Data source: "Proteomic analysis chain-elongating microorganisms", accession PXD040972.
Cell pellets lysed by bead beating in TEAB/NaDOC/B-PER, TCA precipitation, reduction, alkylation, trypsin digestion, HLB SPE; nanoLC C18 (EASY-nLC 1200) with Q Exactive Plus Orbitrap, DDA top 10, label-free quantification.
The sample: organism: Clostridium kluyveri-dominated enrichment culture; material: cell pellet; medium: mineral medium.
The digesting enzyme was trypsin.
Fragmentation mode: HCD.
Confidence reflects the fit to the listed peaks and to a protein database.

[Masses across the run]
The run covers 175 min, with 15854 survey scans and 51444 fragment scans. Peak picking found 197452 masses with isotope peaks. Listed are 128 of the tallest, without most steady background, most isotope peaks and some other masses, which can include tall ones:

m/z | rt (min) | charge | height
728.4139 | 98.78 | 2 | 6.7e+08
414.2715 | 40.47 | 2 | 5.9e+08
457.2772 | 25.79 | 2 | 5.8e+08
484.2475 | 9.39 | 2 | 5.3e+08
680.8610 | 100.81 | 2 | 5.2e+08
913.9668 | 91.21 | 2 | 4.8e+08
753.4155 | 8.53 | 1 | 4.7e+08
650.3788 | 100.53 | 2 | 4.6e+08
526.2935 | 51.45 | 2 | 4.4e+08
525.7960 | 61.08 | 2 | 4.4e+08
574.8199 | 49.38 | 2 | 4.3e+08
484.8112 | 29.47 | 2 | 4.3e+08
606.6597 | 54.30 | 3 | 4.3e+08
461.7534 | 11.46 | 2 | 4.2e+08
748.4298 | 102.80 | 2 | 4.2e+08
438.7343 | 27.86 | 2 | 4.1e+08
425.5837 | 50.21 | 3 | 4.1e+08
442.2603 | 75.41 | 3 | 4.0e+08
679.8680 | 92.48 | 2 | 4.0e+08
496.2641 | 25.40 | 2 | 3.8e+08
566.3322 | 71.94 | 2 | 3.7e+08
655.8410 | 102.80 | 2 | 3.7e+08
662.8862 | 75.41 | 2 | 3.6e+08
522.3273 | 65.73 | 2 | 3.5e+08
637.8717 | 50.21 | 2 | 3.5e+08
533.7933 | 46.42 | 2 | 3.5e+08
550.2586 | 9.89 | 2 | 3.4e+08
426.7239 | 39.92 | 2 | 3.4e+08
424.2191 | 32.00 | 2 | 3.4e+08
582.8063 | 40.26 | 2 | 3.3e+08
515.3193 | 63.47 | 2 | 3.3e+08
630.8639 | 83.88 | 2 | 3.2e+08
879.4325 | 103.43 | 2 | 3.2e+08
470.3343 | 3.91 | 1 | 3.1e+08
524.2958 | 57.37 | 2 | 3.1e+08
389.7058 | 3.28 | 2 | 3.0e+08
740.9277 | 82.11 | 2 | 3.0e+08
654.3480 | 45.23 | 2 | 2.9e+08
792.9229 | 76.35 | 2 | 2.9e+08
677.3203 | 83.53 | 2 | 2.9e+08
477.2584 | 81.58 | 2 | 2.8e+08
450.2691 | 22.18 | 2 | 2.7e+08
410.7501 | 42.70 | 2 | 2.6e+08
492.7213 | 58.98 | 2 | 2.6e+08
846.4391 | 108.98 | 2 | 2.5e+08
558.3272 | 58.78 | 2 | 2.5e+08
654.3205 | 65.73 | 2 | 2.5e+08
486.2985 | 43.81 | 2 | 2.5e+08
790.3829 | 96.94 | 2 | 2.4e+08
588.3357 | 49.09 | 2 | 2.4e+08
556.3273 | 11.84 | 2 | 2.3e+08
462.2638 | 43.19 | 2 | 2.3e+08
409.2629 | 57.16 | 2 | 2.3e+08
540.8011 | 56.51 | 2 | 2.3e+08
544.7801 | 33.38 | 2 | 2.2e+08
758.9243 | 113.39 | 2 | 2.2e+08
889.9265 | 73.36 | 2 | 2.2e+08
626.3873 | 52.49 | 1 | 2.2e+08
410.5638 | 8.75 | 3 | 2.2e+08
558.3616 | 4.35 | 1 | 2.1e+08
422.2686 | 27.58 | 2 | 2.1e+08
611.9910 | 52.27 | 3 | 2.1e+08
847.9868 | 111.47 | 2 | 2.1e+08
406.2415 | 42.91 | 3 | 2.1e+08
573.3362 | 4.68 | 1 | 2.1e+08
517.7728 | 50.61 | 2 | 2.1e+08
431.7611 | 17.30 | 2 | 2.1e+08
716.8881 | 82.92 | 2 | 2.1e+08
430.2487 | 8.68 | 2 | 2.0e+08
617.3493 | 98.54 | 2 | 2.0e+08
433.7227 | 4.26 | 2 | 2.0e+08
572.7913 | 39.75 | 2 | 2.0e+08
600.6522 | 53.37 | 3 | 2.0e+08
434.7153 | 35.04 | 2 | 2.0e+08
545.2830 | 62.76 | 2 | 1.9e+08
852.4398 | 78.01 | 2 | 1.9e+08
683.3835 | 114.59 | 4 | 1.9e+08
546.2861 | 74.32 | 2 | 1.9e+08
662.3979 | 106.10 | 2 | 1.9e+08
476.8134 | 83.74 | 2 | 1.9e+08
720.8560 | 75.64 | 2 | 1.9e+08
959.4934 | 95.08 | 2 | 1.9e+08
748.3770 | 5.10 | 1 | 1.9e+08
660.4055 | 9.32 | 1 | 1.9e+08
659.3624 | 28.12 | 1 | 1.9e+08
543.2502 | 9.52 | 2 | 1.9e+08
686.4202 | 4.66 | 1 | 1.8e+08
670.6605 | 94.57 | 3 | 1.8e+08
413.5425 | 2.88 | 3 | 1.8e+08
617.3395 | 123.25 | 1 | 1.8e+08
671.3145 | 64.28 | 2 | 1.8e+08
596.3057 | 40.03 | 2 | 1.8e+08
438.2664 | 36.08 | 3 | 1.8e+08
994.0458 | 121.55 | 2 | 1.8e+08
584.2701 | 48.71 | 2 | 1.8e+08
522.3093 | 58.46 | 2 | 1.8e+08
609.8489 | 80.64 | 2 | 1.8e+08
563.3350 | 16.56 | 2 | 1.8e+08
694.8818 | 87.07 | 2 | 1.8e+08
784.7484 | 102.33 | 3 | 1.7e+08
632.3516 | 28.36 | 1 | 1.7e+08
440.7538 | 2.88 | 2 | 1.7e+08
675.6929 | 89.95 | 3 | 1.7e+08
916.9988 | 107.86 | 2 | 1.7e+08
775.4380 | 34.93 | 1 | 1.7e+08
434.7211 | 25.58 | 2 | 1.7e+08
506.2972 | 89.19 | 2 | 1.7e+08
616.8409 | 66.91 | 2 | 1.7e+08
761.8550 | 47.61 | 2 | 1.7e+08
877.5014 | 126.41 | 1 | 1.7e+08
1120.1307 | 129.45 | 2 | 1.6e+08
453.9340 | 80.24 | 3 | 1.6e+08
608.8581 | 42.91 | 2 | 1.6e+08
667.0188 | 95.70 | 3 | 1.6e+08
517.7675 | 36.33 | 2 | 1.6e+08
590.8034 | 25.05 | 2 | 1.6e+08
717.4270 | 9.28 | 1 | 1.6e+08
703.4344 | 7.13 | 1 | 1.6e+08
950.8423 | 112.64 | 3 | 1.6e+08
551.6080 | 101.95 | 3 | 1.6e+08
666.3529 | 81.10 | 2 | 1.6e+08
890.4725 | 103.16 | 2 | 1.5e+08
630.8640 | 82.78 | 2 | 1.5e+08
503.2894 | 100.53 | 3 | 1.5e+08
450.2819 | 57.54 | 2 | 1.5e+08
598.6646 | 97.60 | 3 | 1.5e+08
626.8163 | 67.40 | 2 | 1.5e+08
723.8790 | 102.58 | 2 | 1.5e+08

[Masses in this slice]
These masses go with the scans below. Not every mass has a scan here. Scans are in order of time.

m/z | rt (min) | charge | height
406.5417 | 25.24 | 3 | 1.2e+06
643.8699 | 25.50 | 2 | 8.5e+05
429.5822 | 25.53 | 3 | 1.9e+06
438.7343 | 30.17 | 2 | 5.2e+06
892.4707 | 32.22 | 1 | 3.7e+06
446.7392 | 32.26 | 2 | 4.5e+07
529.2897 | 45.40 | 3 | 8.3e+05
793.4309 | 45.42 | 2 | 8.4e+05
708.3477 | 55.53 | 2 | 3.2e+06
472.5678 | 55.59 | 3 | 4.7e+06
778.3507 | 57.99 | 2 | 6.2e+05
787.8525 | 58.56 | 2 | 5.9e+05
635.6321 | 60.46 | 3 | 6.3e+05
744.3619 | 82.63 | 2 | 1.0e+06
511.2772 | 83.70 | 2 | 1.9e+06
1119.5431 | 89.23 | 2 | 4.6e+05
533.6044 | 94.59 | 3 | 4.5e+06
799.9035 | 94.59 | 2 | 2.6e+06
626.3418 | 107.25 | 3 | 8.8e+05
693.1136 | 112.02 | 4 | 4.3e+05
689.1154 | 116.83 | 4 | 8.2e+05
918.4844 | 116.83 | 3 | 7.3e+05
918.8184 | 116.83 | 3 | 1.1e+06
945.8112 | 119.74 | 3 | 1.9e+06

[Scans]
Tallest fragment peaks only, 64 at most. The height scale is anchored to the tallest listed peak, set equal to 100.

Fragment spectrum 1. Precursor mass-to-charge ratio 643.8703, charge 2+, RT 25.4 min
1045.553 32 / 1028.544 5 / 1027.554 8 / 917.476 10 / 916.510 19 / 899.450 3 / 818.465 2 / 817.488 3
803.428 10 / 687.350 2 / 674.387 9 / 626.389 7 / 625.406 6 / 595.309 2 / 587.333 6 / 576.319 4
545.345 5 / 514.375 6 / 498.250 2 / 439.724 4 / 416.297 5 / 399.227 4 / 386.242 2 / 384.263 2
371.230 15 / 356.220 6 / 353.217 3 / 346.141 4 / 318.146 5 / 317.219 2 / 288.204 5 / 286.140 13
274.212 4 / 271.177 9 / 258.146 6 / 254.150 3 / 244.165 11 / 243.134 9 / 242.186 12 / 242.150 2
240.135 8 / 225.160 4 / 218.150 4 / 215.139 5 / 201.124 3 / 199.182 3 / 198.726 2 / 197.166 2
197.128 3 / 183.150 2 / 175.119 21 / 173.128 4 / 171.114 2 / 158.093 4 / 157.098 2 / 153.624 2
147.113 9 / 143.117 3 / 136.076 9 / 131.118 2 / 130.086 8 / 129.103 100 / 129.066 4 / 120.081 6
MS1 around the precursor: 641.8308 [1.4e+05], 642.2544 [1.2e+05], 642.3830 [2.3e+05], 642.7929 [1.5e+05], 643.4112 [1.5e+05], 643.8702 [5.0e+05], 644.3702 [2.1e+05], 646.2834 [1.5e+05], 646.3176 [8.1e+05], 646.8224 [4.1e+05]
First choice: LKELEEEIRK, probability 99%
Ions assigned:
1045.553 32 [y8] / 1028.544 5 [y8-NH3] / 1027.554 8 [y8-H2O] / 917.476 10 [n/a] / 916.510 19 [y7] / 899.450 3 [n/a] / 818.465 2 [n/a] / 817.488 3 [n/a]
803.428 10 [y6] / 687.350 2 [n/a] / 674.387 9 [y5] / 626.389 7 [n/a] / 625.406 6 [n/a] / 595.309 2 [n/a] / 587.333 6 [y9 2+] / 576.319 4 [n/a]
545.345 5 [y4] / 514.375 6 [n/a] / 498.250 2 [n/a] / 439.724 4 [n/a] / 416.297 5 [y3] / 399.227 4 [n/a] / 386.242 2 [n/a] / 384.263 2 [n/a]
371.230 15 [b3] / 356.220 6 [n/a] / 353.217 3 [b3-H2O] / 346.141 4 [n/a] / 318.146 5 [n/a] / 317.219 2 [n/a] / 288.204 5 [n/a] / 286.140 13 [n/a]
274.212 4 [n/a] / 271.177 9 [n/a] / 258.146 6 [n/a] / 254.150 3 [n/a] / 244.165 11 [n/a] / 243.134 9 [n/a] / 242.186 12 [b2] / 242.150 2 [n/a]
240.135 8 [n/a] / 225.160 4 [b2-NH3] / 218.150 4 [n/a] / 215.139 5 [n/a] / 201.124 3 [n/a] / 199.182 3 [n/a] / 198.726 2 [n/a] / 197.166 2 [n/a]
197.128 3 [n/a] / 183.150 2 [n/a] / 175.119 21 [n/a] / 173.128 4 [n/a] / 171.114 2 [n/a] / 158.093 4 [n/a] / 157.098 2 [n/a] / 153.624 2 [n/a]
147.113 9 [y1] / 143.117 3 [n/a] / 136.076 9 [n/a] / 131.118 2 [n/a] / 130.086 8 [y1-NH3] / 129.103 100 [y1-H2O] / 129.066 4 [n/a] / 120.081 6 [n/a]

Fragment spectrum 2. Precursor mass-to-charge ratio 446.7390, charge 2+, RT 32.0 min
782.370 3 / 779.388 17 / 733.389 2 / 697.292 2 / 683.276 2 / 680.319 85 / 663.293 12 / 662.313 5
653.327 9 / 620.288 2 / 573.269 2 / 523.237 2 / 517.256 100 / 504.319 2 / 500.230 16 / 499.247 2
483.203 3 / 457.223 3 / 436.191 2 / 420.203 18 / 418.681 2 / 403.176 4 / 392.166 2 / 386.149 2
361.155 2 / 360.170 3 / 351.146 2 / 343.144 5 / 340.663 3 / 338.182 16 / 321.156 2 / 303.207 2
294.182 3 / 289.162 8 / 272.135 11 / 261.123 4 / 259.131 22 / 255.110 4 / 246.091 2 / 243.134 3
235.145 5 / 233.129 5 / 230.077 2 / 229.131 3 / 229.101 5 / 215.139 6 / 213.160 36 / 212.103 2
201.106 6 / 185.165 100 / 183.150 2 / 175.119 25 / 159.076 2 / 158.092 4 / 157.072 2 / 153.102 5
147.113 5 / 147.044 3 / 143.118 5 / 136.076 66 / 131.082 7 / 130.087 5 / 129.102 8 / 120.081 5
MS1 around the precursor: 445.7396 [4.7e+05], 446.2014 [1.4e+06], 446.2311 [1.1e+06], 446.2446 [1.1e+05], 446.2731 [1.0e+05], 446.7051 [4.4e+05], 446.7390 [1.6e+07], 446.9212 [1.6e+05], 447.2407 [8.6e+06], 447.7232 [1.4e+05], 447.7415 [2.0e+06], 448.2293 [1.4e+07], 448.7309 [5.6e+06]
First choice: IVYPMNR, probability 99%
Ions assigned:
782.370 3 [n/a] / 779.388 17 [y6] / 733.389 2 [n/a] / 697.292 2 [n/a] / 683.276 2 [n/a] / 680.319 85 [y5] / 663.293 12 [y5-NH3] / 662.313 5 [n/a]
653.327 9 [n/a] / 620.288 2 [n/a] / 573.269 2 [n/a] / 523.237 2 [n/a] / 517.256 100 [y4] / 504.319 2 [n/a] / 500.230 16 [y4-NH3] / 499.247 2 [y4-H2O]
483.203 3 [n/a] / 457.223 3 [n/a] / 436.191 2 [n/a] / 420.203 18 [y3] / 418.681 2 [n/a] / 403.176 4 [y3-NH3] / 392.166 2 [int YPM] / 386.149 2 [n/a]
361.155 2 [n/a] / 360.170 3 [n/a] / 351.146 2 [n/a] / 343.144 5 [int PMN] / 340.663 3 [y5 2+] / 338.182 16 [n/a] / 321.156 2 [n/a] / 303.207 2 [n/a]
294.182 3 [n/a] / 289.162 8 [y2] / 272.135 11 [y2-NH3] / 261.123 4 [int YP] / 259.131 22 [y4 2+] / 255.110 4 [n/a] / 246.091 2 [int MN] / 243.134 3 [n/a]
235.145 5 [n/a] / 233.129 5 [int YP-CO] / 230.077 2 [n/a] / 229.131 3 [n/a] / 229.101 5 [int PM] / 215.139 6 [n/a] / 213.160 36 [b2] / 212.103 2 [n/a]
201.106 6 [int PM-CO] / 185.165 100 [a2] / 183.150 2 [n/a] / 175.119 25 [y1] / 159.076 2 [n/a] / 158.092 4 [y1-NH3] / 157.072 2 [n/a] / 153.102 5 [n/a]
147.113 5 [n/a] / 147.044 3 [n/a] / 143.118 5 [n/a] / 136.076 66 [Y immonium] / 131.082 7 [n/a] / 130.087 5 [n/a] / 129.102 8 [n/a] / 120.081 5 [n/a]

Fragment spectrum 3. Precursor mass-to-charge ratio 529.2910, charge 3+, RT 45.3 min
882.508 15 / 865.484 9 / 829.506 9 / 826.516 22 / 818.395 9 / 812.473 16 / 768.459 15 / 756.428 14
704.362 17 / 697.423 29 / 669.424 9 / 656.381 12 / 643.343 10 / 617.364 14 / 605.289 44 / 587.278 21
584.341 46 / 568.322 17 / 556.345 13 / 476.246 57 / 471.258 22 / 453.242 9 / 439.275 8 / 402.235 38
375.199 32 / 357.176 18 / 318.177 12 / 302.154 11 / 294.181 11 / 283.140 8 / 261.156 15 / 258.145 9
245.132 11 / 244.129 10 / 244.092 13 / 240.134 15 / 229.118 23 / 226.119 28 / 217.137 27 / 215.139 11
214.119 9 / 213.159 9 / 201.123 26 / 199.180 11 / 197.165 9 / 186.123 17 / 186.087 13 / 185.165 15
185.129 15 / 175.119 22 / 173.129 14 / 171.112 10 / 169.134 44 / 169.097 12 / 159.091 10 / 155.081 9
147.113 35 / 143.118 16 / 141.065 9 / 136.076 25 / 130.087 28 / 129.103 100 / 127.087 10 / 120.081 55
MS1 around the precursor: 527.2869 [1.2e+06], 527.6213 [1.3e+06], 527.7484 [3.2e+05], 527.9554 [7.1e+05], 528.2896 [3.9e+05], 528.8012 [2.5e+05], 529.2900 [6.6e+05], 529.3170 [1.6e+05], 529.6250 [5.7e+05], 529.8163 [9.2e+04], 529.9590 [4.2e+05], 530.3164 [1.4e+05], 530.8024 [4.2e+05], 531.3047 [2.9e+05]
First choice: KVNEILANVETGGNK, probability 99%
Ions assigned:
882.508 15 [b8] / 865.484 9 [b8-NH3] / 829.506 9 [n/a] / 826.516 22 [n/a] / 818.395 9 [y8] / 812.473 16 [n/a] / 768.459 15 [b7] / 756.428 14 [n/a]
704.362 17 [y7] / 697.423 29 [b6] / 669.424 9 [n/a] / 656.381 12 [n/a] / 643.343 10 [n/a] / 617.364 14 [n/a] / 605.289 44 [y6] / 587.278 21 [y6-H2O]
584.341 46 [b5] / 568.322 17 [n/a] / 556.345 13 [a5] / 476.246 57 [y5] / 471.258 22 [b4] / 453.242 9 [b4-H2O] / 439.275 8 [n/a] / 402.235 38 [n/a]
375.199 32 [y4] / 357.176 18 [int NEI] / 318.177 12 [y3] / 302.154 11 [n/a] / 294.181 11 [n/a] / 283.140 8 [n/a] / 261.156 15 [y2] / 258.145 9 [n/a]
245.132 11 [n/a] / 244.129 10 [y2-NH3] / 244.092 13 [n/a] / 240.134 15 [n/a] / 229.118 23 [n/a] / 226.119 28 [n/a] / 217.137 27 [n/a] / 215.139 11 [n/a]
214.119 9 [n/a] / 213.159 9 [n/a] / 201.123 26 [n/a] / 199.180 11 [n/a] / 197.165 9 [n/a] / 186.123 17 [n/a] / 186.087 13 [n/a] / 185.165 15 [n/a]
185.129 15 [n/a] / 175.119 22 [n/a] / 173.129 14 [n/a] / 171.112 10 [n/a] / 169.134 44 [n/a] / 169.097 12 [n/a] / 159.091 10 [n/a] / 155.081 9 [n/a]
147.113 35 [y1] / 143.118 16 [n/a] / 141.065 9 [n/a] / 136.076 25 [n/a] / 130.087 28 [y1-NH3] / 129.103 100 [y1-H2O] / 127.087 10 [n/a] / 120.081 55 [n/a]

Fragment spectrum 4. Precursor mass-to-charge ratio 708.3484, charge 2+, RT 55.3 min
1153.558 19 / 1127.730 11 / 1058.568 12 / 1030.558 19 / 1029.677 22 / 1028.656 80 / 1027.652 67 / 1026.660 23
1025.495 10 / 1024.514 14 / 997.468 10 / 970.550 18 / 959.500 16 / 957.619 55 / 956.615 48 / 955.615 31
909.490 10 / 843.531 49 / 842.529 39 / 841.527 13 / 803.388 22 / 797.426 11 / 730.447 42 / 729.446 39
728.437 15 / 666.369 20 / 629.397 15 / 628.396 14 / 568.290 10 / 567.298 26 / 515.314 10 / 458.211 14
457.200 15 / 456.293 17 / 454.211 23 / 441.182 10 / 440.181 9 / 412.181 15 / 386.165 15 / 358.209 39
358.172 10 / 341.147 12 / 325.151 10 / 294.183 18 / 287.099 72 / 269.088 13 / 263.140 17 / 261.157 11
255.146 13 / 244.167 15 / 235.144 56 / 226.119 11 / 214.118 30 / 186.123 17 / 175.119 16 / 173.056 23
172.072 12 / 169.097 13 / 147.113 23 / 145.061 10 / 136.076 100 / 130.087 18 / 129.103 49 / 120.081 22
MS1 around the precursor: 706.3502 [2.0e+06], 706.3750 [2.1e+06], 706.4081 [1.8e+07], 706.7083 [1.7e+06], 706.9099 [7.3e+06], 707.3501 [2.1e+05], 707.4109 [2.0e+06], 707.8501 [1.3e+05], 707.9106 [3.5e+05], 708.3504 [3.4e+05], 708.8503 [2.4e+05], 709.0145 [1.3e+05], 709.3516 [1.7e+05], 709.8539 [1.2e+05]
First choice: VYEDDKVLC(cam)FK, probability 99%
Ions assigned:
1153.558 19 [y9] / 1127.730 11 [n/a] / 1058.568 12 [n/a] / 1030.558 19 [n/a] / 1029.677 22 [n/a] / 1028.656 80 [n/a] / 1027.652 67 [n/a] / 1026.660 23 [n/a]
1025.495 10 [n/a] / 1024.514 14 [y8] / 997.468 10 [n/a] / 970.550 18 [n/a] / 959.500 16 [n/a] / 957.619 55 [n/a] / 956.615 48 [n/a] / 955.615 31 [n/a]
909.490 10 [y7] / 843.531 49 [n/a] / 842.529 39 [n/a] / 841.527 13 [n/a] / 803.388 22 [n/a] / 797.426 11 [n/a] / 730.447 42 [n/a] / 729.446 39 [n/a]
728.437 15 [n/a] / 666.369 20 [y5] / 629.397 15 [n/a] / 628.396 14 [n/a] / 568.290 10 [n/a] / 567.298 26 [y4] / 515.314 10 [n/a] / 458.211 14 [n/a]
457.200 15 [n/a] / 456.293 17 [n/a] / 454.211 23 [y3] / 441.182 10 [n/a] / 440.181 9 [n/a] / 412.181 15 [n/a] / 386.165 15 [n/a] / 358.209 39 [n/a]
358.172 10 [n/a] / 341.147 12 [n/a] / 325.151 10 [n/a] / 294.183 18 [y2] / 287.099 72 [n/a] / 269.088 13 [n/a] / 263.140 17 [b2] / 261.157 11 [n/a]
255.146 13 [n/a] / 244.167 15 [n/a] / 235.144 56 [a2] / 226.119 11 [n/a] / 214.118 30 [n/a] / 186.123 17 [n/a] / 175.119 16 [n/a] / 173.056 23 [n/a]
172.072 12 [n/a] / 169.097 13 [n/a] / 147.113 23 [y1] / 145.061 10 [n/a] / 136.076 100 [Y immonium] / 130.087 18 [y1-NH3] / 129.103 49 [y1-H2O] / 120.081 22 [F immonium]

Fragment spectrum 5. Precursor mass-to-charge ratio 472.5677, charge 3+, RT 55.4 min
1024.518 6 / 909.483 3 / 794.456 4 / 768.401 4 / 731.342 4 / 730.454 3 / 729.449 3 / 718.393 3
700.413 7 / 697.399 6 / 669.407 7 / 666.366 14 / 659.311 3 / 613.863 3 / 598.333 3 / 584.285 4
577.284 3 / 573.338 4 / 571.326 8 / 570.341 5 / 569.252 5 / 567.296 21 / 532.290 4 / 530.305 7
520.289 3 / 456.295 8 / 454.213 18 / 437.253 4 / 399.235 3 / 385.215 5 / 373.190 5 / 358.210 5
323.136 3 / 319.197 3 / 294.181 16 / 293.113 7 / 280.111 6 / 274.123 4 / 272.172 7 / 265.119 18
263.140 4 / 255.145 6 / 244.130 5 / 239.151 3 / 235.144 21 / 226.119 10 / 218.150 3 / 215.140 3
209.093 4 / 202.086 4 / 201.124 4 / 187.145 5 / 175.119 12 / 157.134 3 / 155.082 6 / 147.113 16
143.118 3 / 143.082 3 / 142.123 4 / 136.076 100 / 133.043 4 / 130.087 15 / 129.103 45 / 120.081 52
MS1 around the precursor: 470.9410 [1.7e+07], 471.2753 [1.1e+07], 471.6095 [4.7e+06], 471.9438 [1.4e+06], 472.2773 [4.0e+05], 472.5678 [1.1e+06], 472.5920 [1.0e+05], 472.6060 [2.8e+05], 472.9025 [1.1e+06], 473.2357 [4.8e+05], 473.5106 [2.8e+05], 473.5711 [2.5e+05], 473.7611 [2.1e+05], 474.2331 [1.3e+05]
Same neutral mass as scan 4, in a different charge state and at about the same time. Recurring here: scan 4's b2, y1, y2, y3, y4, y5, y7 and y8.
First choice: VYEDDKVLC(cam)FK, probability 99%
Ions assigned:
1024.518 6 [y8] / 909.483 3 [y7] / 794.456 4 [y6] / 768.401 4 [n/a] / 731.342 4 [n/a] / 730.454 3 [n/a] / 729.449 3 [n/a] / 718.393 3 [n/a]
700.413 7 [n/a] / 697.399 6 [n/a] / 669.407 7 [n/a] / 666.366 14 [y5] / 659.311 3 [n/a] / 613.863 3 [n/a] / 598.333 3 [n/a] / 584.285 4 [n/a]
577.284 3 [y9 2+] / 573.338 4 [n/a] / 571.326 8 [n/a] / 570.341 5 [n/a] / 569.252 5 [n/a] / 567.296 21 [y4] / 532.290 4 [n/a] / 530.305 7 [n/a]
520.289 3 [n/a] / 456.295 8 [n/a] / 454.213 18 [y3] / 437.253 4 [n/a] / 399.235 3 [n/a] / 385.215 5 [n/a] / 373.190 5 [int VLC(cam)] / 358.210 5 [n/a]
323.136 3 [n/a] / 319.197 3 [n/a] / 294.181 16 [y2] / 293.113 7 [int YE] / 280.111 6 [n/a] / 274.123 4 [int LC(cam)] / 272.172 7 [n/a] / 265.119 18 [int YE-CO]
263.140 4 [b2] / 255.145 6 [n/a] / 244.130 5 [int DK] / 239.151 3 [n/a] / 235.144 21 [a2] / 226.119 10 [n/a] / 218.150 3 [n/a] / 215.140 3 [n/a]
209.093 4 [n/a] / 202.086 4 [n/a] / 201.124 4 [n/a] / 187.145 5 [n/a] / 175.119 12 [n/a] / 157.134 3 [n/a] / 155.082 6 [n/a] / 147.113 16 [y1]
143.118 3 [n/a] / 143.082 3 [n/a] / 142.123 4 [n/a] / 136.076 100 [Y immonium] / 133.043 4 [C(cam) immonium] / 130.087 15 [y1-NH3] / 129.103 45 [y1-H2O] / 120.081 52 [F immonium]

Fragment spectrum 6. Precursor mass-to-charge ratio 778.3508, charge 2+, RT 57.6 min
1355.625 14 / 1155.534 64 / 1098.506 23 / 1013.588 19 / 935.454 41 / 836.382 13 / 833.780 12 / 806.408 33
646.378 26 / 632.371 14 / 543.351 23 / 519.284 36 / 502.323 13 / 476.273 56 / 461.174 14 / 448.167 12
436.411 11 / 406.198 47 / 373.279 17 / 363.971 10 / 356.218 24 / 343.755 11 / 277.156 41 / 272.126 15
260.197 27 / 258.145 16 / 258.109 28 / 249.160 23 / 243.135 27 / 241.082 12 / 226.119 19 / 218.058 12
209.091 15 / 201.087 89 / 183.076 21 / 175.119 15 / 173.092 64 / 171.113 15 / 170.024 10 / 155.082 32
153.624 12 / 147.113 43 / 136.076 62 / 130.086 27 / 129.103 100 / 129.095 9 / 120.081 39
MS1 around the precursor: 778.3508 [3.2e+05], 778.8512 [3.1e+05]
First choice: EAAEGYEC(cam)GLSIEK, probability 99%
Ions assigned:
1355.625 14 [y12] / 1155.534 64 [y10] / 1098.506 23 [y9] / 1013.588 19 [n/a] / 935.454 41 [y8] / 836.382 13 [n/a] / 833.780 12 [n/a] / 806.408 33 [y7]
646.378 26 [y6] / 632.371 14 [n/a] / 543.351 23 [n/a] / 519.284 36 [n/a] / 502.323 13 [n/a] / 476.273 56 [y4] / 461.174 14 [n/a] / 448.167 12 [n/a]
436.411 11 [n/a] / 406.198 47 [n/a] / 373.279 17 [n/a] / 363.971 10 [n/a] / 356.218 24 [n/a] / 343.755 11 [n/a] / 277.156 41 [n/a] / 272.126 15 [b3]
260.197 27 [n/a] / 258.145 16 [y2-H2O] / 258.109 28 [int AEG] / 249.160 23 [n/a] / 243.135 27 [int IE] / 241.082 12 [n/a] / 226.119 19 [n/a] / 218.058 12 [int C(cam)G]
209.091 15 [n/a] / 201.087 89 [b2] / 183.076 21 [b2-H2O] / 175.119 15 [n/a] / 173.092 64 [a2] / 171.113 15 [int GL] / 170.024 10 [n/a] / 155.082 32 [n/a]
153.624 12 [n/a] / 147.113 43 [y1] / 136.076 62 [Y immonium] / 130.086 27 [y1-NH3] / 129.103 100 [y1-H2O] / 129.095 9 [n/a] / 120.081 39 [n/a]

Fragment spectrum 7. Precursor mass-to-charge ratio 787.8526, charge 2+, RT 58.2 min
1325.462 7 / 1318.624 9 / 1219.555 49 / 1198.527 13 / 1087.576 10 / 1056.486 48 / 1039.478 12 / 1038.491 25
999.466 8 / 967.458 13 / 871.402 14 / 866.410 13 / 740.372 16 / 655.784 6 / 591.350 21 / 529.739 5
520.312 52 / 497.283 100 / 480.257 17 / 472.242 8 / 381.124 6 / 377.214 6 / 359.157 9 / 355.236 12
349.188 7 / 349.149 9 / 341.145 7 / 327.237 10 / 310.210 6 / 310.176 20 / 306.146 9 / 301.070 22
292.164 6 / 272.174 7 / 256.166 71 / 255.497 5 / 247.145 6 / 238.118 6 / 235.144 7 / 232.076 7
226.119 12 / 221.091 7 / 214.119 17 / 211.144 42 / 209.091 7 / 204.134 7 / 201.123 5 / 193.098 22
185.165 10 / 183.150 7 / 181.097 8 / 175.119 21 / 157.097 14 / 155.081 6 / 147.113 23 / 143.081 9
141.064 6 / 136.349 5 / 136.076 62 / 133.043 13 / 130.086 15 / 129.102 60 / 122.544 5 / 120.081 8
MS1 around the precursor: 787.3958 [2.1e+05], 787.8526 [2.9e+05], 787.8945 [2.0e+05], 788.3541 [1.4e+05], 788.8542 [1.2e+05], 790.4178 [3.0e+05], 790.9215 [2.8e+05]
First choice: GVGYC(cam)ATC(cam)DAPLYK, probability 99%
Ions assigned:
1325.462 7 [n/a] / 1318.624 9 [n/a] / 1219.555 49 [n/a] / 1198.527 13 [y10] / 1087.576 10 [n/a] / 1056.486 48 [n/a] / 1039.478 12 [n/a] / 1038.491 25 [y9]
999.466 8 [n/a] / 967.458 13 [y8] / 871.402 14 [n/a] / 866.410 13 [y7] / 740.372 16 [n/a] / 655.784 6 [n/a] / 591.350 21 [y5] / 529.739 5 [n/a]
520.312 52 [y4] / 497.283 100 [n/a] / 480.257 17 [n/a] / 472.242 8 [n/a] / 381.124 6 [int GYC(cam)] / 377.214 6 [n/a] / 359.157 9 [n/a] / 355.236 12 [n/a]
349.188 7 [n/a] / 349.149 9 [n/a] / 341.145 7 [n/a] / 327.237 10 [n/a] / 310.210 6 [n/a] / 310.176 20 [y2] / 306.146 9 [n/a] / 301.070 22 [n/a]
292.164 6 [y2-H2O] / 272.174 7 [n/a] / 256.166 71 [n/a] / 255.497 5 [n/a] / 247.145 6 [n/a] / 238.118 6 [n/a] / 235.144 7 [n/a] / 232.076 7 [n/a]
226.119 12 [n/a] / 221.091 7 [n/a] / 214.119 17 [b3] / 211.144 42 [n/a] / 209.091 7 [n/a] / 204.134 7 [n/a] / 201.123 5 [n/a] / 193.098 22 [n/a]
185.165 10 [n/a] / 183.150 7 [n/a] / 181.097 8 [n/a] / 175.119 21 [n/a] / 157.097 14 [b2] / 155.081 6 [n/a] / 147.113 23 [y1] / 143.081 9 [n/a]
141.064 6 [n/a] / 136.349 5 [n/a] / 136.076 62 [Y immonium] / 133.043 13 [C(cam) immonium] / 130.086 15 [y1-NH3] / 129.102 60 [a2] / 122.544 5 [n/a] / 120.081 8 [n/a]

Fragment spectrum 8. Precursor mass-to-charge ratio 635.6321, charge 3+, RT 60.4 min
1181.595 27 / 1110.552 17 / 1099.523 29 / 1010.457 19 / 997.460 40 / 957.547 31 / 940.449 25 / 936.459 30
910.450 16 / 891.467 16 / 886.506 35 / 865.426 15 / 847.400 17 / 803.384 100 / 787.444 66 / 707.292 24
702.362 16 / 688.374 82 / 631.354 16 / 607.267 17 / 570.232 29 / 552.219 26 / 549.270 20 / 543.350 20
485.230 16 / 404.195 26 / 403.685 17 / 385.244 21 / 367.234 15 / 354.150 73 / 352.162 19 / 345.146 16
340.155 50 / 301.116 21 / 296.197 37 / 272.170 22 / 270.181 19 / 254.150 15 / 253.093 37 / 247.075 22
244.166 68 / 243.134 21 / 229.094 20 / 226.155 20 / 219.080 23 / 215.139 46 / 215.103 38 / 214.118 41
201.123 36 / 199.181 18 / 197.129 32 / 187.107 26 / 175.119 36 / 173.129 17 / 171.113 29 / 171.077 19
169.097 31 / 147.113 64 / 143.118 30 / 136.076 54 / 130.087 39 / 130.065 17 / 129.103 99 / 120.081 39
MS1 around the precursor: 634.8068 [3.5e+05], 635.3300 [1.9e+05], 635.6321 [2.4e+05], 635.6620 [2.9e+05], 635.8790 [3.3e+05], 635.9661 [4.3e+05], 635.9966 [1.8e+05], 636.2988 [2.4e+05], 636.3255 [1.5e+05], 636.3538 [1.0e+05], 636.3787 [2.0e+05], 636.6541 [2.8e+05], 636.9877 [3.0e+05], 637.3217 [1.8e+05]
First choice: HDVMSHVYAYGLQC(cam)PK, probability 99%
Ions assigned:
1181.595 27 [n/a] / 1110.552 17 [n/a] / 1099.523 29 [y9] / 1010.457 19 [n/a] / 997.460 40 [n/a] / 957.547 31 [n/a] / 940.449 25 [n/a] / 936.459 30 [y8]
910.450 16 [n/a] / 891.467 16 [n/a] / 886.506 35 [n/a] / 865.426 15 [y7] / 847.400 17 [n/a] / 803.384 100 [n/a] / 787.444 66 [n/a] / 707.292 24 [b6]
702.362 16 [y6] / 688.374 82 [n/a] / 631.354 16 [n/a] / 607.267 17 [n/a] / 570.232 29 [b5] / 552.219 26 [b5-H2O] / 549.270 20 [n/a] / 543.350 20 [n/a]
485.230 16 [n/a] / 404.195 26 [y3] / 403.685 17 [b7 2+] / 385.244 21 [n/a] / 367.234 15 [n/a] / 354.150 73 [b6 2+] / 352.162 19 [b3] / 345.146 16 [b6-H2O 2+]
340.155 50 [n/a] / 301.116 21 [n/a] / 296.197 37 [n/a] / 272.170 22 [n/a] / 270.181 19 [n/a] / 254.150 15 [n/a] / 253.093 37 [b2] / 247.075 22 [n/a]
244.166 68 [y2] / 243.134 21 [n/a] / 229.094 20 [n/a] / 226.155 20 [y2-H2O] / 219.080 23 [n/a] / 215.139 46 [n/a] / 215.103 38 [n/a] / 214.118 41 [n/a]
201.123 36 [n/a] / 199.181 18 [n/a] / 197.129 32 [n/a] / 187.107 26 [n/a] / 175.119 36 [n/a] / 173.129 17 [n/a] / 171.113 29 [n/a] / 171.077 19 [n/a]
169.097 31 [n/a] / 147.113 64 [y1] / 143.118 30 [n/a] / 136.076 54 [Y immonium] / 130.087 39 [y1-NH3] / 130.065 17 [n/a] / 129.103 99 [y1-H2O] / 120.081 39 [n/a]

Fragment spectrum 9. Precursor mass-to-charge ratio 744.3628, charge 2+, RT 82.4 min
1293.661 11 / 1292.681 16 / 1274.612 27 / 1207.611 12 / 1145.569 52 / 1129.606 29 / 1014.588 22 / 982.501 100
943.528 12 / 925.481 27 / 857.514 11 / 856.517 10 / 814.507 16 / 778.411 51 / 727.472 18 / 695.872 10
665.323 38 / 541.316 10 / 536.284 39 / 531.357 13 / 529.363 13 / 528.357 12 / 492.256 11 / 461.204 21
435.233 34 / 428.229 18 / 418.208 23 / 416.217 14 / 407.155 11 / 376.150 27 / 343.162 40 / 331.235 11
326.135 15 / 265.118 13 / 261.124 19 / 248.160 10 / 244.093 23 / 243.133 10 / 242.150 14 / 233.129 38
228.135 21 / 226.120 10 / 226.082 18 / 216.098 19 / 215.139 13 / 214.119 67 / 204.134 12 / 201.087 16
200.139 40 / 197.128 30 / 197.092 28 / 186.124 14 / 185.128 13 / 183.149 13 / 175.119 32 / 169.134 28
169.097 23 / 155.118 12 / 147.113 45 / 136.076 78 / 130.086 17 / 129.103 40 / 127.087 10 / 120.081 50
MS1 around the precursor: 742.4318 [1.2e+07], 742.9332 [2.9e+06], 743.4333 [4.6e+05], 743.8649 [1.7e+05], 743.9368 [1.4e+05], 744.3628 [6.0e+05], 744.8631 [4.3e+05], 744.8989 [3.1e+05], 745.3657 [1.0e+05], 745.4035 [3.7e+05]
First choice: VNEYGFIETPYR, probability 99%
Ions assigned:
1293.661 11 [n/a] / 1292.681 16 [n/a] / 1274.612 27 [y10] / 1207.611 12 [n/a] / 1145.569 52 [y9] / 1129.606 29 [n/a] / 1014.588 22 [n/a] / 982.501 100 [y8]
943.528 12 [n/a] / 925.481 27 [y7] / 857.514 11 [n/a] / 856.517 10 [n/a] / 814.507 16 [n/a] / 778.411 51 [y6] / 727.472 18 [n/a] / 695.872 10 [n/a]
665.323 38 [y5] / 541.316 10 [n/a] / 536.284 39 [y4] / 531.357 13 [n/a] / 529.363 13 [n/a] / 528.357 12 [n/a] / 492.256 11 [n/a] / 461.204 21 [n/a]
435.233 34 [y3] / 428.229 18 [n/a] / 418.208 23 [y3-NH3] / 416.217 14 [n/a] / 407.155 11 [int NEY] / 376.150 27 [n/a] / 343.162 40 [b3] / 331.235 11 [n/a]
326.135 15 [b3-NH3] / 265.118 13 [n/a] / 261.124 19 [int PY] / 248.160 10 [n/a] / 244.093 23 [int NE] / 243.133 10 [int IE] / 242.150 14 [n/a] / 233.129 38 [int PY-CO]
228.135 21 [n/a] / 226.120 10 [n/a] / 226.082 18 [int NE-H2O] / 216.098 19 [int NE-CO] / 215.139 13 [int IE-CO] / 214.119 67 [b2] / 204.134 12 [n/a] / 201.087 16 [n/a]
200.139 40 [n/a] / 197.128 30 [n/a] / 197.092 28 [b2-NH3] / 186.124 14 [a2] / 185.128 13 [n/a] / 183.149 13 [n/a] / 175.119 32 [y1] / 169.134 28 [n/a]
169.097 23 [n/a] / 155.118 12 [n/a] / 147.113 45 [n/a] / 136.076 78 [Y immonium] / 130.086 17 [n/a] / 129.103 40 [n/a] / 127.087 10 [n/a] / 120.081 50 [F immonium]
Probably co-isolated: VPYDAESPVSIALK (2+), giving 147.113 -> y1, 197.128 -> b2, 331.235 -> y3, 727.472 -> y7, 814.507 -> y8, 1014.588 -> y10, 1129.606 -> y11, 1292.681 -> y12

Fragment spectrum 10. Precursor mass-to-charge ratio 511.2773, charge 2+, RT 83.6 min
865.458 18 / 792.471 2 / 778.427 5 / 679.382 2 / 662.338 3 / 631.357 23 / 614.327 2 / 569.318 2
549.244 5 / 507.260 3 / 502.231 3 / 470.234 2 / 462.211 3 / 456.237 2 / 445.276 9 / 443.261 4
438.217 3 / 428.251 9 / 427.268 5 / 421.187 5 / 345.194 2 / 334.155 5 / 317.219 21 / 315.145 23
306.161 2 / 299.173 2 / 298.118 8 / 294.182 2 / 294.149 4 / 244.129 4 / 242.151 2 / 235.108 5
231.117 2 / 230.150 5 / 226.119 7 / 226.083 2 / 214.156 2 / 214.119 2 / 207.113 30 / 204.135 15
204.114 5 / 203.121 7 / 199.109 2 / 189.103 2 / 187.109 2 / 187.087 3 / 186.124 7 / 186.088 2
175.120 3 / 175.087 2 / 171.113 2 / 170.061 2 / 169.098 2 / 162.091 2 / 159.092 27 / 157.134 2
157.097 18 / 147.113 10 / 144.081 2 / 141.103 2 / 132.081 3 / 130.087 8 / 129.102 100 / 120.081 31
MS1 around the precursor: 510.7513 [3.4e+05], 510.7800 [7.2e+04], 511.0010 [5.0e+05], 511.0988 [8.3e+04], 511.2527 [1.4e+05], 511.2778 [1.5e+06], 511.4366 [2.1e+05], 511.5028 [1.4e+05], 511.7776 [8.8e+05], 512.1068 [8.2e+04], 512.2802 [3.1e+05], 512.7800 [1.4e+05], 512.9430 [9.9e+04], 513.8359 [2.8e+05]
First choice: GVSFWQLGK, probability 99%
Ions assigned:
865.458 18 [y7] / 792.471 2 [n/a] / 778.427 5 [y6] / 679.382 2 [n/a] / 662.338 3 [n/a] / 631.357 23 [y5] / 614.327 2 [y5-NH3] / 569.318 2 [n/a]
549.244 5 [int SFWQ] / 507.260 3 [n/a] / 502.231 3 [n/a] / 470.234 2 [n/a] / 462.211 3 [int FWQ] / 456.237 2 [n/a] / 445.276 9 [y4] / 443.261 4 [n/a]
438.217 3 [n/a] / 428.251 9 [y4-NH3] / 427.268 5 [y4-H2O] / 421.187 5 [int SFW] / 345.194 2 [n/a] / 334.155 5 [int FW] / 317.219 21 [y3] / 315.145 23 [int WQ]
306.161 2 [int FW-CO] / 299.173 2 [int QLG] / 298.118 8 [n/a] / 294.182 2 [n/a] / 294.149 4 [n/a] / 244.129 4 [b3] / 242.151 2 [int QL] / 235.108 5 [int SF]
231.117 2 [n/a] / 230.150 5 [n/a] / 226.119 7 [b3-H2O] / 226.083 2 [n/a] / 214.156 2 [int QL-CO] / 214.119 2 [n/a] / 207.113 30 [int SF-CO] / 204.135 15 [y2]
204.114 5 [n/a] / 203.121 7 [n/a] / 199.109 2 [n/a] / 189.103 2 [n/a] / 187.109 2 [y2-NH3] / 187.087 3 [n/a] / 186.124 7 [y2-H2O] / 186.088 2 [n/a]
175.120 3 [n/a] / 175.087 2 [n/a] / 171.113 2 [int LG] / 170.061 2 [n/a] / 169.098 2 [n/a] / 162.091 2 [n/a] / 159.092 27 [W immonium] / 157.134 2 [n/a]
157.097 18 [b2] / 147.113 10 [y1] / 144.081 2 [n/a] / 141.103 2 [n/a] / 132.081 3 [n/a] / 130.087 8 [y1-NH3] / 129.102 100 [a2] / 120.081 31 [F immonium]

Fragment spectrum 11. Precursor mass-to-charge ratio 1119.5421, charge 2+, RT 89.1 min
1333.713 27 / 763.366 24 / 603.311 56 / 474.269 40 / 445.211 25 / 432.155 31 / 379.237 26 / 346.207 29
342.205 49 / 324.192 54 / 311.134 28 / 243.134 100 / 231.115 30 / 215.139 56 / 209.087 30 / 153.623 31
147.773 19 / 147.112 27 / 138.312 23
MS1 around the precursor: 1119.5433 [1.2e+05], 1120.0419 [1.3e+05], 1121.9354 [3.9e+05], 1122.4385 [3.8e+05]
First choice: EIVMANDMTITNSTIEQAQK with an M+1 precursor, probability 85%; else another sequence or form, probability 15%
Ions assigned:
1333.713 27 [y12] / 763.366 24 [n/a] / 603.311 56 [y5] / 474.269 40 [y4] / 445.211 25 [n/a] / 432.155 31 [int MAND] / 379.237 26 [n/a] / 346.207 29 [y3]
342.205 49 [b3] / 324.192 54 [b3-H2O] / 311.134 28 [n/a] / 243.134 100 [b2] / 231.115 30 [int VM] / 215.139 56 [a2] / 209.087 30 [n/a] / 153.623 31 [n/a]
147.773 19 [n/a] / 147.112 27 [y1] / 138.312 23 [n/a]

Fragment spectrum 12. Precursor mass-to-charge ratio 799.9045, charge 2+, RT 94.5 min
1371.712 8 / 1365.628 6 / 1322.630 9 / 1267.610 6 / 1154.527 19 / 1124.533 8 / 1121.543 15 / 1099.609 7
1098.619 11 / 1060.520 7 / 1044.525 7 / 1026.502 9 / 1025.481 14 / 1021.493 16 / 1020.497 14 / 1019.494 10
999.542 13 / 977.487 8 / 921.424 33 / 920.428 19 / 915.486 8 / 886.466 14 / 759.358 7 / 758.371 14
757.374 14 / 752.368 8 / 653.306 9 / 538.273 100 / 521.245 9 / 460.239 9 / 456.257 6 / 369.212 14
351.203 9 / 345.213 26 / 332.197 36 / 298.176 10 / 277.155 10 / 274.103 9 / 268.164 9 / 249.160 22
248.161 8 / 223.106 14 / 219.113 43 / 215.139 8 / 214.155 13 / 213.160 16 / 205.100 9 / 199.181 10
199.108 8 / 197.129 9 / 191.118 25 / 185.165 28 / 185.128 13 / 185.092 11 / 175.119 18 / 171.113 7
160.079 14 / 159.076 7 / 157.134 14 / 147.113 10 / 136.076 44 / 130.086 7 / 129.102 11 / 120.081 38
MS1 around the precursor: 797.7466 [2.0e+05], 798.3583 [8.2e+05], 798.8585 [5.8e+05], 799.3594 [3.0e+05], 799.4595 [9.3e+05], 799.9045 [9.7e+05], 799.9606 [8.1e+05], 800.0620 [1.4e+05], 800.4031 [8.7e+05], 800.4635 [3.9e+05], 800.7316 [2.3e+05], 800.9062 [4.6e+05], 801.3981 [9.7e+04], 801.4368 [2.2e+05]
First choice: AFLIEC(cam)IVDPHER, probability 99%
Ions assigned:
1371.712 8 [n/a] / 1365.628 6 [n/a] / 1322.630 9 [n/a] / 1267.610 6 [y10] / 1154.527 19 [y9] / 1124.533 8 [n/a] / 1121.543 15 [n/a] / 1099.609 7 [n/a]
1098.619 11 [n/a] / 1060.520 7 [n/a] / 1044.525 7 [n/a] / 1026.502 9 [n/a] / 1025.481 14 [y8] / 1021.493 16 [n/a] / 1020.497 14 [n/a] / 1019.494 10 [n/a]
999.542 13 [n/a] / 977.487 8 [n/a] / 921.424 33 [n/a] / 920.428 19 [n/a] / 915.486 8 [n/a] / 886.466 14 [n/a] / 759.358 7 [n/a] / 758.371 14 [n/a]
757.374 14 [n/a] / 752.368 8 [y6] / 653.306 9 [y5] / 538.273 100 [y4] / 521.245 9 [y4-NH3] / 460.239 9 [n/a] / 456.257 6 [n/a] / 369.212 14 [n/a]
351.203 9 [n/a] / 345.213 26 [n/a] / 332.197 36 [b3] / 298.176 10 [n/a] / 277.155 10 [n/a] / 274.103 9 [n/a] / 268.164 9 [n/a] / 249.160 22 [n/a]
248.161 8 [n/a] / 223.106 14 [n/a] / 219.113 43 [b2] / 215.139 8 [n/a] / 214.155 13 [n/a] / 213.160 16 [n/a] / 205.100 9 [n/a] / 199.181 10 [n/a]
199.108 8 [n/a] / 197.129 9 [n/a] / 191.118 25 [a2] / 185.165 28 [n/a] / 185.128 13 [n/a] / 185.092 11 [n/a] / 175.119 18 [y1] / 171.113 7 [n/a]
160.079 14 [n/a] / 159.076 7 [n/a] / 157.134 14 [n/a] / 147.113 10 [n/a] / 136.076 44 [n/a] / 130.086 7 [n/a] / 129.102 11 [n/a] / 120.081 38 [F immonium]

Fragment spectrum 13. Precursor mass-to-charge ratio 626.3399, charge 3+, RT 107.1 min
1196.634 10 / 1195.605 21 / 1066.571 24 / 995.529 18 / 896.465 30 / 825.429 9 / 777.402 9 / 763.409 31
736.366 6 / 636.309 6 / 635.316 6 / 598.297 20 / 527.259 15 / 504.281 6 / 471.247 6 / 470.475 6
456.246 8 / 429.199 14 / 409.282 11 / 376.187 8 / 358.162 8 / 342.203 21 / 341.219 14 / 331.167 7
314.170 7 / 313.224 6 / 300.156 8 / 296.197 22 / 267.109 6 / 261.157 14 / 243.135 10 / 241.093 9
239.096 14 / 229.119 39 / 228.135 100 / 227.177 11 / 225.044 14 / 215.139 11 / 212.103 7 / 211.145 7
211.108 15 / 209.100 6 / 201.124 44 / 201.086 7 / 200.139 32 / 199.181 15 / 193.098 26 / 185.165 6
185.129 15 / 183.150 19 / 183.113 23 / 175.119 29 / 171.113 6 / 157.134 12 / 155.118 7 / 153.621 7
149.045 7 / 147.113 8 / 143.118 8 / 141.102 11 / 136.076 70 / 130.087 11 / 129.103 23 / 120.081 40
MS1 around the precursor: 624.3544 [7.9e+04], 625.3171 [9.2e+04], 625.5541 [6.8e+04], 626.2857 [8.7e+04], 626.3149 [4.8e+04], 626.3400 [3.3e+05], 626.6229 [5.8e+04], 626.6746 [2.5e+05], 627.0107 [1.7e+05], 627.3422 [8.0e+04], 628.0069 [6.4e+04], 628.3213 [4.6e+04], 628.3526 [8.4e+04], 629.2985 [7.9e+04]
First choice: INILDIEAVANIAHENK, probability 99%
Ions assigned:
1196.634 10 [n/a] / 1195.605 21 [y11] / 1066.571 24 [y10] / 995.529 18 [y9] / 896.465 30 [y8] / 825.429 9 [y7] / 777.402 9 [n/a] / 763.409 31 [n/a]
736.366 6 [n/a] / 636.309 6 [n/a] / 635.316 6 [n/a] / 598.297 20 [y5] / 527.259 15 [y4] / 504.281 6 [n/a] / 471.247 6 [int LDIE] / 470.475 6 [n/a]
456.246 8 [int NILD] / 429.199 14 [int DIEA] / 409.282 11 [n/a] / 376.187 8 [n/a] / 358.162 8 [int DIE] / 342.203 21 [int ILD] / 341.219 14 [b3] / 331.167 7 [n/a]
314.170 7 [int IEA] / 313.224 6 [a3] / 300.156 8 [int EAV] / 296.197 22 [n/a] / 267.109 6 [n/a] / 261.157 14 [y2] / 243.135 10 [n/a] / 241.093 9 [n/a]
239.096 14 [n/a] / 229.119 39 [n/a] / 228.135 100 [b2] / 227.177 11 [n/a] / 225.044 14 [n/a] / 215.139 11 [n/a] / 212.103 7 [n/a] / 211.145 7 [n/a]
211.108 15 [b2-NH3] / 209.100 6 [n/a] / 201.124 44 [n/a] / 201.086 7 [n/a] / 200.139 32 [a2] / 199.181 15 [n/a] / 193.098 26 [n/a] / 185.165 6 [n/a]
185.129 15 [n/a] / 183.150 19 [n/a] / 183.113 23 [n/a] / 175.119 29 [n/a] / 171.113 6 [n/a] / 157.134 12 [n/a] / 155.118 7 [n/a] / 153.621 7 [n/a]
149.045 7 [n/a] / 147.113 8 [y1] / 143.118 8 [n/a] / 141.102 11 [n/a] / 136.076 70 [n/a] / 130.087 11 [y1-NH3] / 129.103 23 [y1-H2O] / 120.081 40 [n/a]

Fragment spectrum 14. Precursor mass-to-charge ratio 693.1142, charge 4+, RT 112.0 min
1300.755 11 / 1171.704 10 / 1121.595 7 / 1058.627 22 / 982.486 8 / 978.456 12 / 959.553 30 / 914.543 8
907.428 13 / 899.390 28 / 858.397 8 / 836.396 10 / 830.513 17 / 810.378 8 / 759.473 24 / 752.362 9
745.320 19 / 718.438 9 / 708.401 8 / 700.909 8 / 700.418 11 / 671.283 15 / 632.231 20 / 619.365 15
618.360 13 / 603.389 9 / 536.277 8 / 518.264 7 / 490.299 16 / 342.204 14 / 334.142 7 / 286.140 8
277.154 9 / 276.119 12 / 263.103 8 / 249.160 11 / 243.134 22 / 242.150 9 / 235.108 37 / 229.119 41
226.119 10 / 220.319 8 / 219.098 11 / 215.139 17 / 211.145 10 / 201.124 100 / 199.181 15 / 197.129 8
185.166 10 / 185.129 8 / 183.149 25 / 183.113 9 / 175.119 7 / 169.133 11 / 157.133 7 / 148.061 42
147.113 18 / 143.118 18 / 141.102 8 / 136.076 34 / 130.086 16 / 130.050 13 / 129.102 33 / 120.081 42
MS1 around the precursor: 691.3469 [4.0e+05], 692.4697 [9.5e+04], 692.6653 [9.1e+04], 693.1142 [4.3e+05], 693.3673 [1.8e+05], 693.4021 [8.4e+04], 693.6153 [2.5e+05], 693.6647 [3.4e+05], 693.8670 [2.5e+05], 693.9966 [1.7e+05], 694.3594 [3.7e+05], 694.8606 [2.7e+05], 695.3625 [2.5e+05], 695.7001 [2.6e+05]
First choice: DLGIHSEM(ox)ISDGVVELVEAGVITNKK, probability 99%
Ions assigned:
1300.755 11 [y12] / 1171.704 10 [y11] / 1121.595 7 [n/a] / 1058.627 22 [y10] / 982.486 8 [n/a] / 978.456 12 [n/a] / 959.553 30 [y9] / 914.543 8 [n/a]
907.428 13 [n/a] / 899.390 28 [b8] / 858.397 8 [n/a] / 836.396 10 [n/a] / 830.513 17 [y8] / 810.378 8 [n/a] / 759.473 24 [y7] / 752.362 9 [b7]
745.320 19 [n/a] / 718.438 9 [n/a] / 708.401 8 [n/a] / 700.909 8 [n/a] / 700.418 11 [y13 2+] / 671.283 15 [n/a] / 632.231 20 [n/a] / 619.365 15 [n/a]
618.360 13 [n/a] / 603.389 9 [y5] / 536.277 8 [b5] / 518.264 7 [b5-H2O] / 490.299 16 [y4] / 342.204 14 [int VEL] / 334.142 7 [n/a] / 286.140 8 [b3]
277.154 9 [n/a] / 276.119 12 [n/a] / 263.103 8 [n/a] / 249.160 11 [n/a] / 243.134 22 [n/a] / 242.150 9 [n/a] / 235.108 37 [n/a] / 229.119 41 [b2]
226.119 10 [n/a] / 220.319 8 [n/a] / 219.098 11 [n/a] / 215.139 17 [n/a] / 211.145 10 [n/a] / 201.124 100 [a2] / 199.181 15 [n/a] / 197.129 8 [n/a]
185.166 10 [n/a] / 185.129 8 [n/a] / 183.149 25 [n/a] / 183.113 9 [n/a] / 175.119 7 [n/a] / 169.133 11 [n/a] / 157.133 7 [n/a] / 148.061 42 [n/a]
147.113 18 [y1] / 143.118 18 [n/a] / 141.102 8 [n/a] / 136.076 34 [n/a] / 130.086 16 [y1-NH3] / 130.050 13 [n/a] / 129.102 33 [y1-H2O] / 120.081 42 [n/a]

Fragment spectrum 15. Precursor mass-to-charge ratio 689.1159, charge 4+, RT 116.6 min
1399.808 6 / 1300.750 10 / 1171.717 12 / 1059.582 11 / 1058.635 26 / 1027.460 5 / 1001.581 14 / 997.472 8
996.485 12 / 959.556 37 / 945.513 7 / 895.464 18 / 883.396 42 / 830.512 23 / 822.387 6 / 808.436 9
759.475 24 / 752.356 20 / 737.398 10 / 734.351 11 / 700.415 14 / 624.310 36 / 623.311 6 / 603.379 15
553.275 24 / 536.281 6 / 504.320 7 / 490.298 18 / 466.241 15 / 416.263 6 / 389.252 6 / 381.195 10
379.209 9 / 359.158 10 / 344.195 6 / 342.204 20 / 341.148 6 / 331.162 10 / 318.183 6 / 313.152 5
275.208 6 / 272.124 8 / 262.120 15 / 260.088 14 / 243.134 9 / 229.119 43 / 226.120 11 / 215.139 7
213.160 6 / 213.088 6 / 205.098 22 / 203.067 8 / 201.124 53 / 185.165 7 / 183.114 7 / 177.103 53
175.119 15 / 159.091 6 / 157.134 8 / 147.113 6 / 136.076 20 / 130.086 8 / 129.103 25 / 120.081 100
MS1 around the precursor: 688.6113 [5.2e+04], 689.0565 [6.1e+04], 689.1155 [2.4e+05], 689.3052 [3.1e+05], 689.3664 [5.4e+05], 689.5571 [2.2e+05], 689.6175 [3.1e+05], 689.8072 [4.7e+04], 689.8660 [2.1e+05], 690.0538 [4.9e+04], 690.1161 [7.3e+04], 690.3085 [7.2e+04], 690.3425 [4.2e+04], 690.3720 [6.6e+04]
Compared with scan 14, the neutral mass is about 15.99 Da lighter. Shared peaks include that scan's y5, y7, y8, y9, y10, y11, y12 and y13 2+. Shifted by that mass: scan 14's b8 to 883.396.
First choice: DLGIHSEMISDGVVELVEAGVITNKK, probability 99%
Ions assigned:
1399.808 6 [y13] / 1300.750 10 [y12] / 1171.717 12 [y11] / 1059.582 11 [n/a] / 1058.635 26 [y10] / 1027.460 5 [n/a] / 1001.581 14 [n/a] / 997.472 8 [n/a]
996.485 12 [b9] / 959.556 37 [y9] / 945.513 7 [n/a] / 895.464 18 [n/a] / 883.396 42 [b8] / 830.512 23 [y8] / 822.387 6 [n/a] / 808.436 9 [n/a]
759.475 24 [y7] / 752.356 20 [b7] / 737.398 10 [n/a] / 734.351 11 [b7-H2O] / 700.415 14 [y13 2+] / 624.310 36 [n/a] / 623.311 6 [b6] / 603.379 15 [y5]
553.275 24 [n/a] / 536.281 6 [b5] / 504.320 7 [n/a] / 490.298 18 [y4] / 466.241 15 [n/a] / 416.263 6 [n/a] / 389.252 6 [y3] / 381.195 10 [n/a]
379.209 9 [n/a] / 359.158 10 [int SDGV] / 344.195 6 [int TNK] / 342.204 20 [int VEL] / 341.148 6 [n/a] / 331.162 10 [n/a] / 318.183 6 [n/a] / 313.152 5 [n/a]
275.208 6 [y2] / 272.124 8 [int DGV] / 262.120 15 [n/a] / 260.088 14 [int SDG] / 243.134 9 [n/a] / 229.119 43 [b2] / 226.120 11 [n/a] / 215.139 7 [n/a]
213.160 6 [n/a] / 213.088 6 [n/a] / 205.098 22 [n/a] / 203.067 8 [n/a] / 201.124 53 [a2] / 185.165 7 [n/a] / 183.114 7 [n/a] / 177.103 53 [n/a]
175.119 15 [n/a] / 159.091 6 [n/a] / 157.134 8 [n/a] / 147.113 6 [y1] / 136.076 20 [n/a] / 130.086 8 [y1-NH3] / 129.103 25 [y1-H2O] / 120.081 100 [n/a]

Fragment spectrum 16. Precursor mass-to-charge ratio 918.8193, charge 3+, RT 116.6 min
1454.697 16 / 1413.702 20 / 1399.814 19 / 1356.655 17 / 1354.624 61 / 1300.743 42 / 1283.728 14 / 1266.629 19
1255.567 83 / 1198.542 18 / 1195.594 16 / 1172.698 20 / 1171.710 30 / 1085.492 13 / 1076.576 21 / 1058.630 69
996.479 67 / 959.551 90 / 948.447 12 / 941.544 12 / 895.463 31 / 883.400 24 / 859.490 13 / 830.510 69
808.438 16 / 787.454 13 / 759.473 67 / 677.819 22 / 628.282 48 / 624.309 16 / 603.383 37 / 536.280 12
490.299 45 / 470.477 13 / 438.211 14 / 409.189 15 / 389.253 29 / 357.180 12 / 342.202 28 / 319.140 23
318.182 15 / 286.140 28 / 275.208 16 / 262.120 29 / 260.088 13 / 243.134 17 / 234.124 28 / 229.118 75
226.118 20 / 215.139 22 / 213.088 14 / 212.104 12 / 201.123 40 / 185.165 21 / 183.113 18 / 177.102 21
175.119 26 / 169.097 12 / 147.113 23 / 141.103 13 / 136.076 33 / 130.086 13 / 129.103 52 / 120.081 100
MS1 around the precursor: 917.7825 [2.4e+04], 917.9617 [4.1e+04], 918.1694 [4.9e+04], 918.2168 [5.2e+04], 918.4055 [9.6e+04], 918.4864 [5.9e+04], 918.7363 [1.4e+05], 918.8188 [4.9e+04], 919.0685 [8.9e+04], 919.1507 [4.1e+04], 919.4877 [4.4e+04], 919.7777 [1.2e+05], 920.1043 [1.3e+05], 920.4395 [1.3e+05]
First choice: DLGIHSEMISDGVVELVEAGVITNKK with an M+1 precursor, probability 99%
Ions assigned:
1454.697 16 [n/a] / 1413.702 20 [n/a] / 1399.814 19 [y13] / 1356.655 17 [n/a] / 1354.624 61 [b13] / 1300.743 42 [y12] / 1283.728 14 [y12-NH3] / 1266.629 19 [n/a]
1255.567 83 [b12] / 1198.542 18 [b11] / 1195.594 16 [n/a] / 1172.698 20 [n/a] / 1171.710 30 [y11] / 1085.492 13 [n/a] / 1076.576 21 [n/a] / 1058.630 69 [y10]
996.479 67 [b9] / 959.551 90 [y9] / 948.447 12 [n/a] / 941.544 12 [y9-H2O] / 895.463 31 [n/a] / 883.400 24 [b8] / 859.490 13 [n/a] / 830.510 69 [y8]
808.438 16 [n/a] / 787.454 13 [n/a] / 759.473 67 [y7] / 677.819 22 [b13 2+] / 628.282 48 [b12 2+] / 624.309 16 [n/a] / 603.383 37 [y5] / 536.280 12 [b5]
490.299 45 [y4] / 470.477 13 [n/a] / 438.211 14 [n/a] / 409.189 15 [n/a] / 389.253 29 [y3] / 357.180 12 [n/a] / 342.202 28 [int VEL] / 319.140 23 [n/a]
318.182 15 [n/a] / 286.140 28 [b3] / 275.208 16 [y2] / 262.120 29 [n/a] / 260.088 13 [int SDG] / 243.134 17 [int EL] / 234.124 28 [n/a] / 229.118 75 [b2]
226.118 20 [n/a] / 215.139 22 [int IT] / 213.088 14 [n/a] / 212.104 12 [n/a] / 201.123 40 [a2] / 185.165 21 [n/a] / 183.113 18 [n/a] / 177.102 21 [n/a]
175.119 26 [n/a] / 169.097 12 [n/a] / 147.113 23 [y1] / 141.103 13 [n/a] / 136.076 33 [n/a] / 130.086 13 [y1-NH3] / 129.103 52 [y1-H2O] / 120.081 100 [n/a]

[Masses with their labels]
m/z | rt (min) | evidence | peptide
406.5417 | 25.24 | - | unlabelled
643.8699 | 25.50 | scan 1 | LKELEEEIRK
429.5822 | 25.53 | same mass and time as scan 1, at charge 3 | LKELEEEIRK
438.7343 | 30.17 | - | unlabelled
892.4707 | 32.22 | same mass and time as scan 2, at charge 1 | IVYPMNR
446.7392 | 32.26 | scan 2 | IVYPMNR
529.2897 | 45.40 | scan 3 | KVNEILANVETGGNK
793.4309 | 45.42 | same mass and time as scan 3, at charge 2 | KVNEILANVETGGNK
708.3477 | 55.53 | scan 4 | VYEDDKVLC(cam)FK
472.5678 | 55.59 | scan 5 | VYEDDKVLC(cam)FK
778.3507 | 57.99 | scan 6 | EAAEGYEC(cam)GLSIEK
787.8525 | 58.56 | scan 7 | GVGYC(cam)ATC(cam)DAPLYK
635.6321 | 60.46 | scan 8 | HDVMSHVYAYGLQC(cam)PK
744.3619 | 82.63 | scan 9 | VNEYGFIETPYR
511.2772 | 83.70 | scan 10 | GVSFWQLGK
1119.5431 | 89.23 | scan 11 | EIVMANDMTITNSTIEQAQK with an M+1 precursor
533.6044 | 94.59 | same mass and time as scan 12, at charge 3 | AFLIEC(cam)IVDPHER
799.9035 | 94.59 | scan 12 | AFLIEC(cam)IVDPHER
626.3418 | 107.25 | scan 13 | INILDIEAVANIAHENK
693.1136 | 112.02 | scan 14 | DLGIHSEM(ox)ISDGVVELVEAGVITNKK
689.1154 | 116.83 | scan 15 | DLGIHSEMISDGVVELVEAGVITNKK
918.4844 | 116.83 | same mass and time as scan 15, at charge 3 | DLGIHSEMISDGVVELVEAGVITNKK
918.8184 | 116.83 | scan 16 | DLGIHSEMISDGVVELVEAGVITNKK with an M+1 precursor
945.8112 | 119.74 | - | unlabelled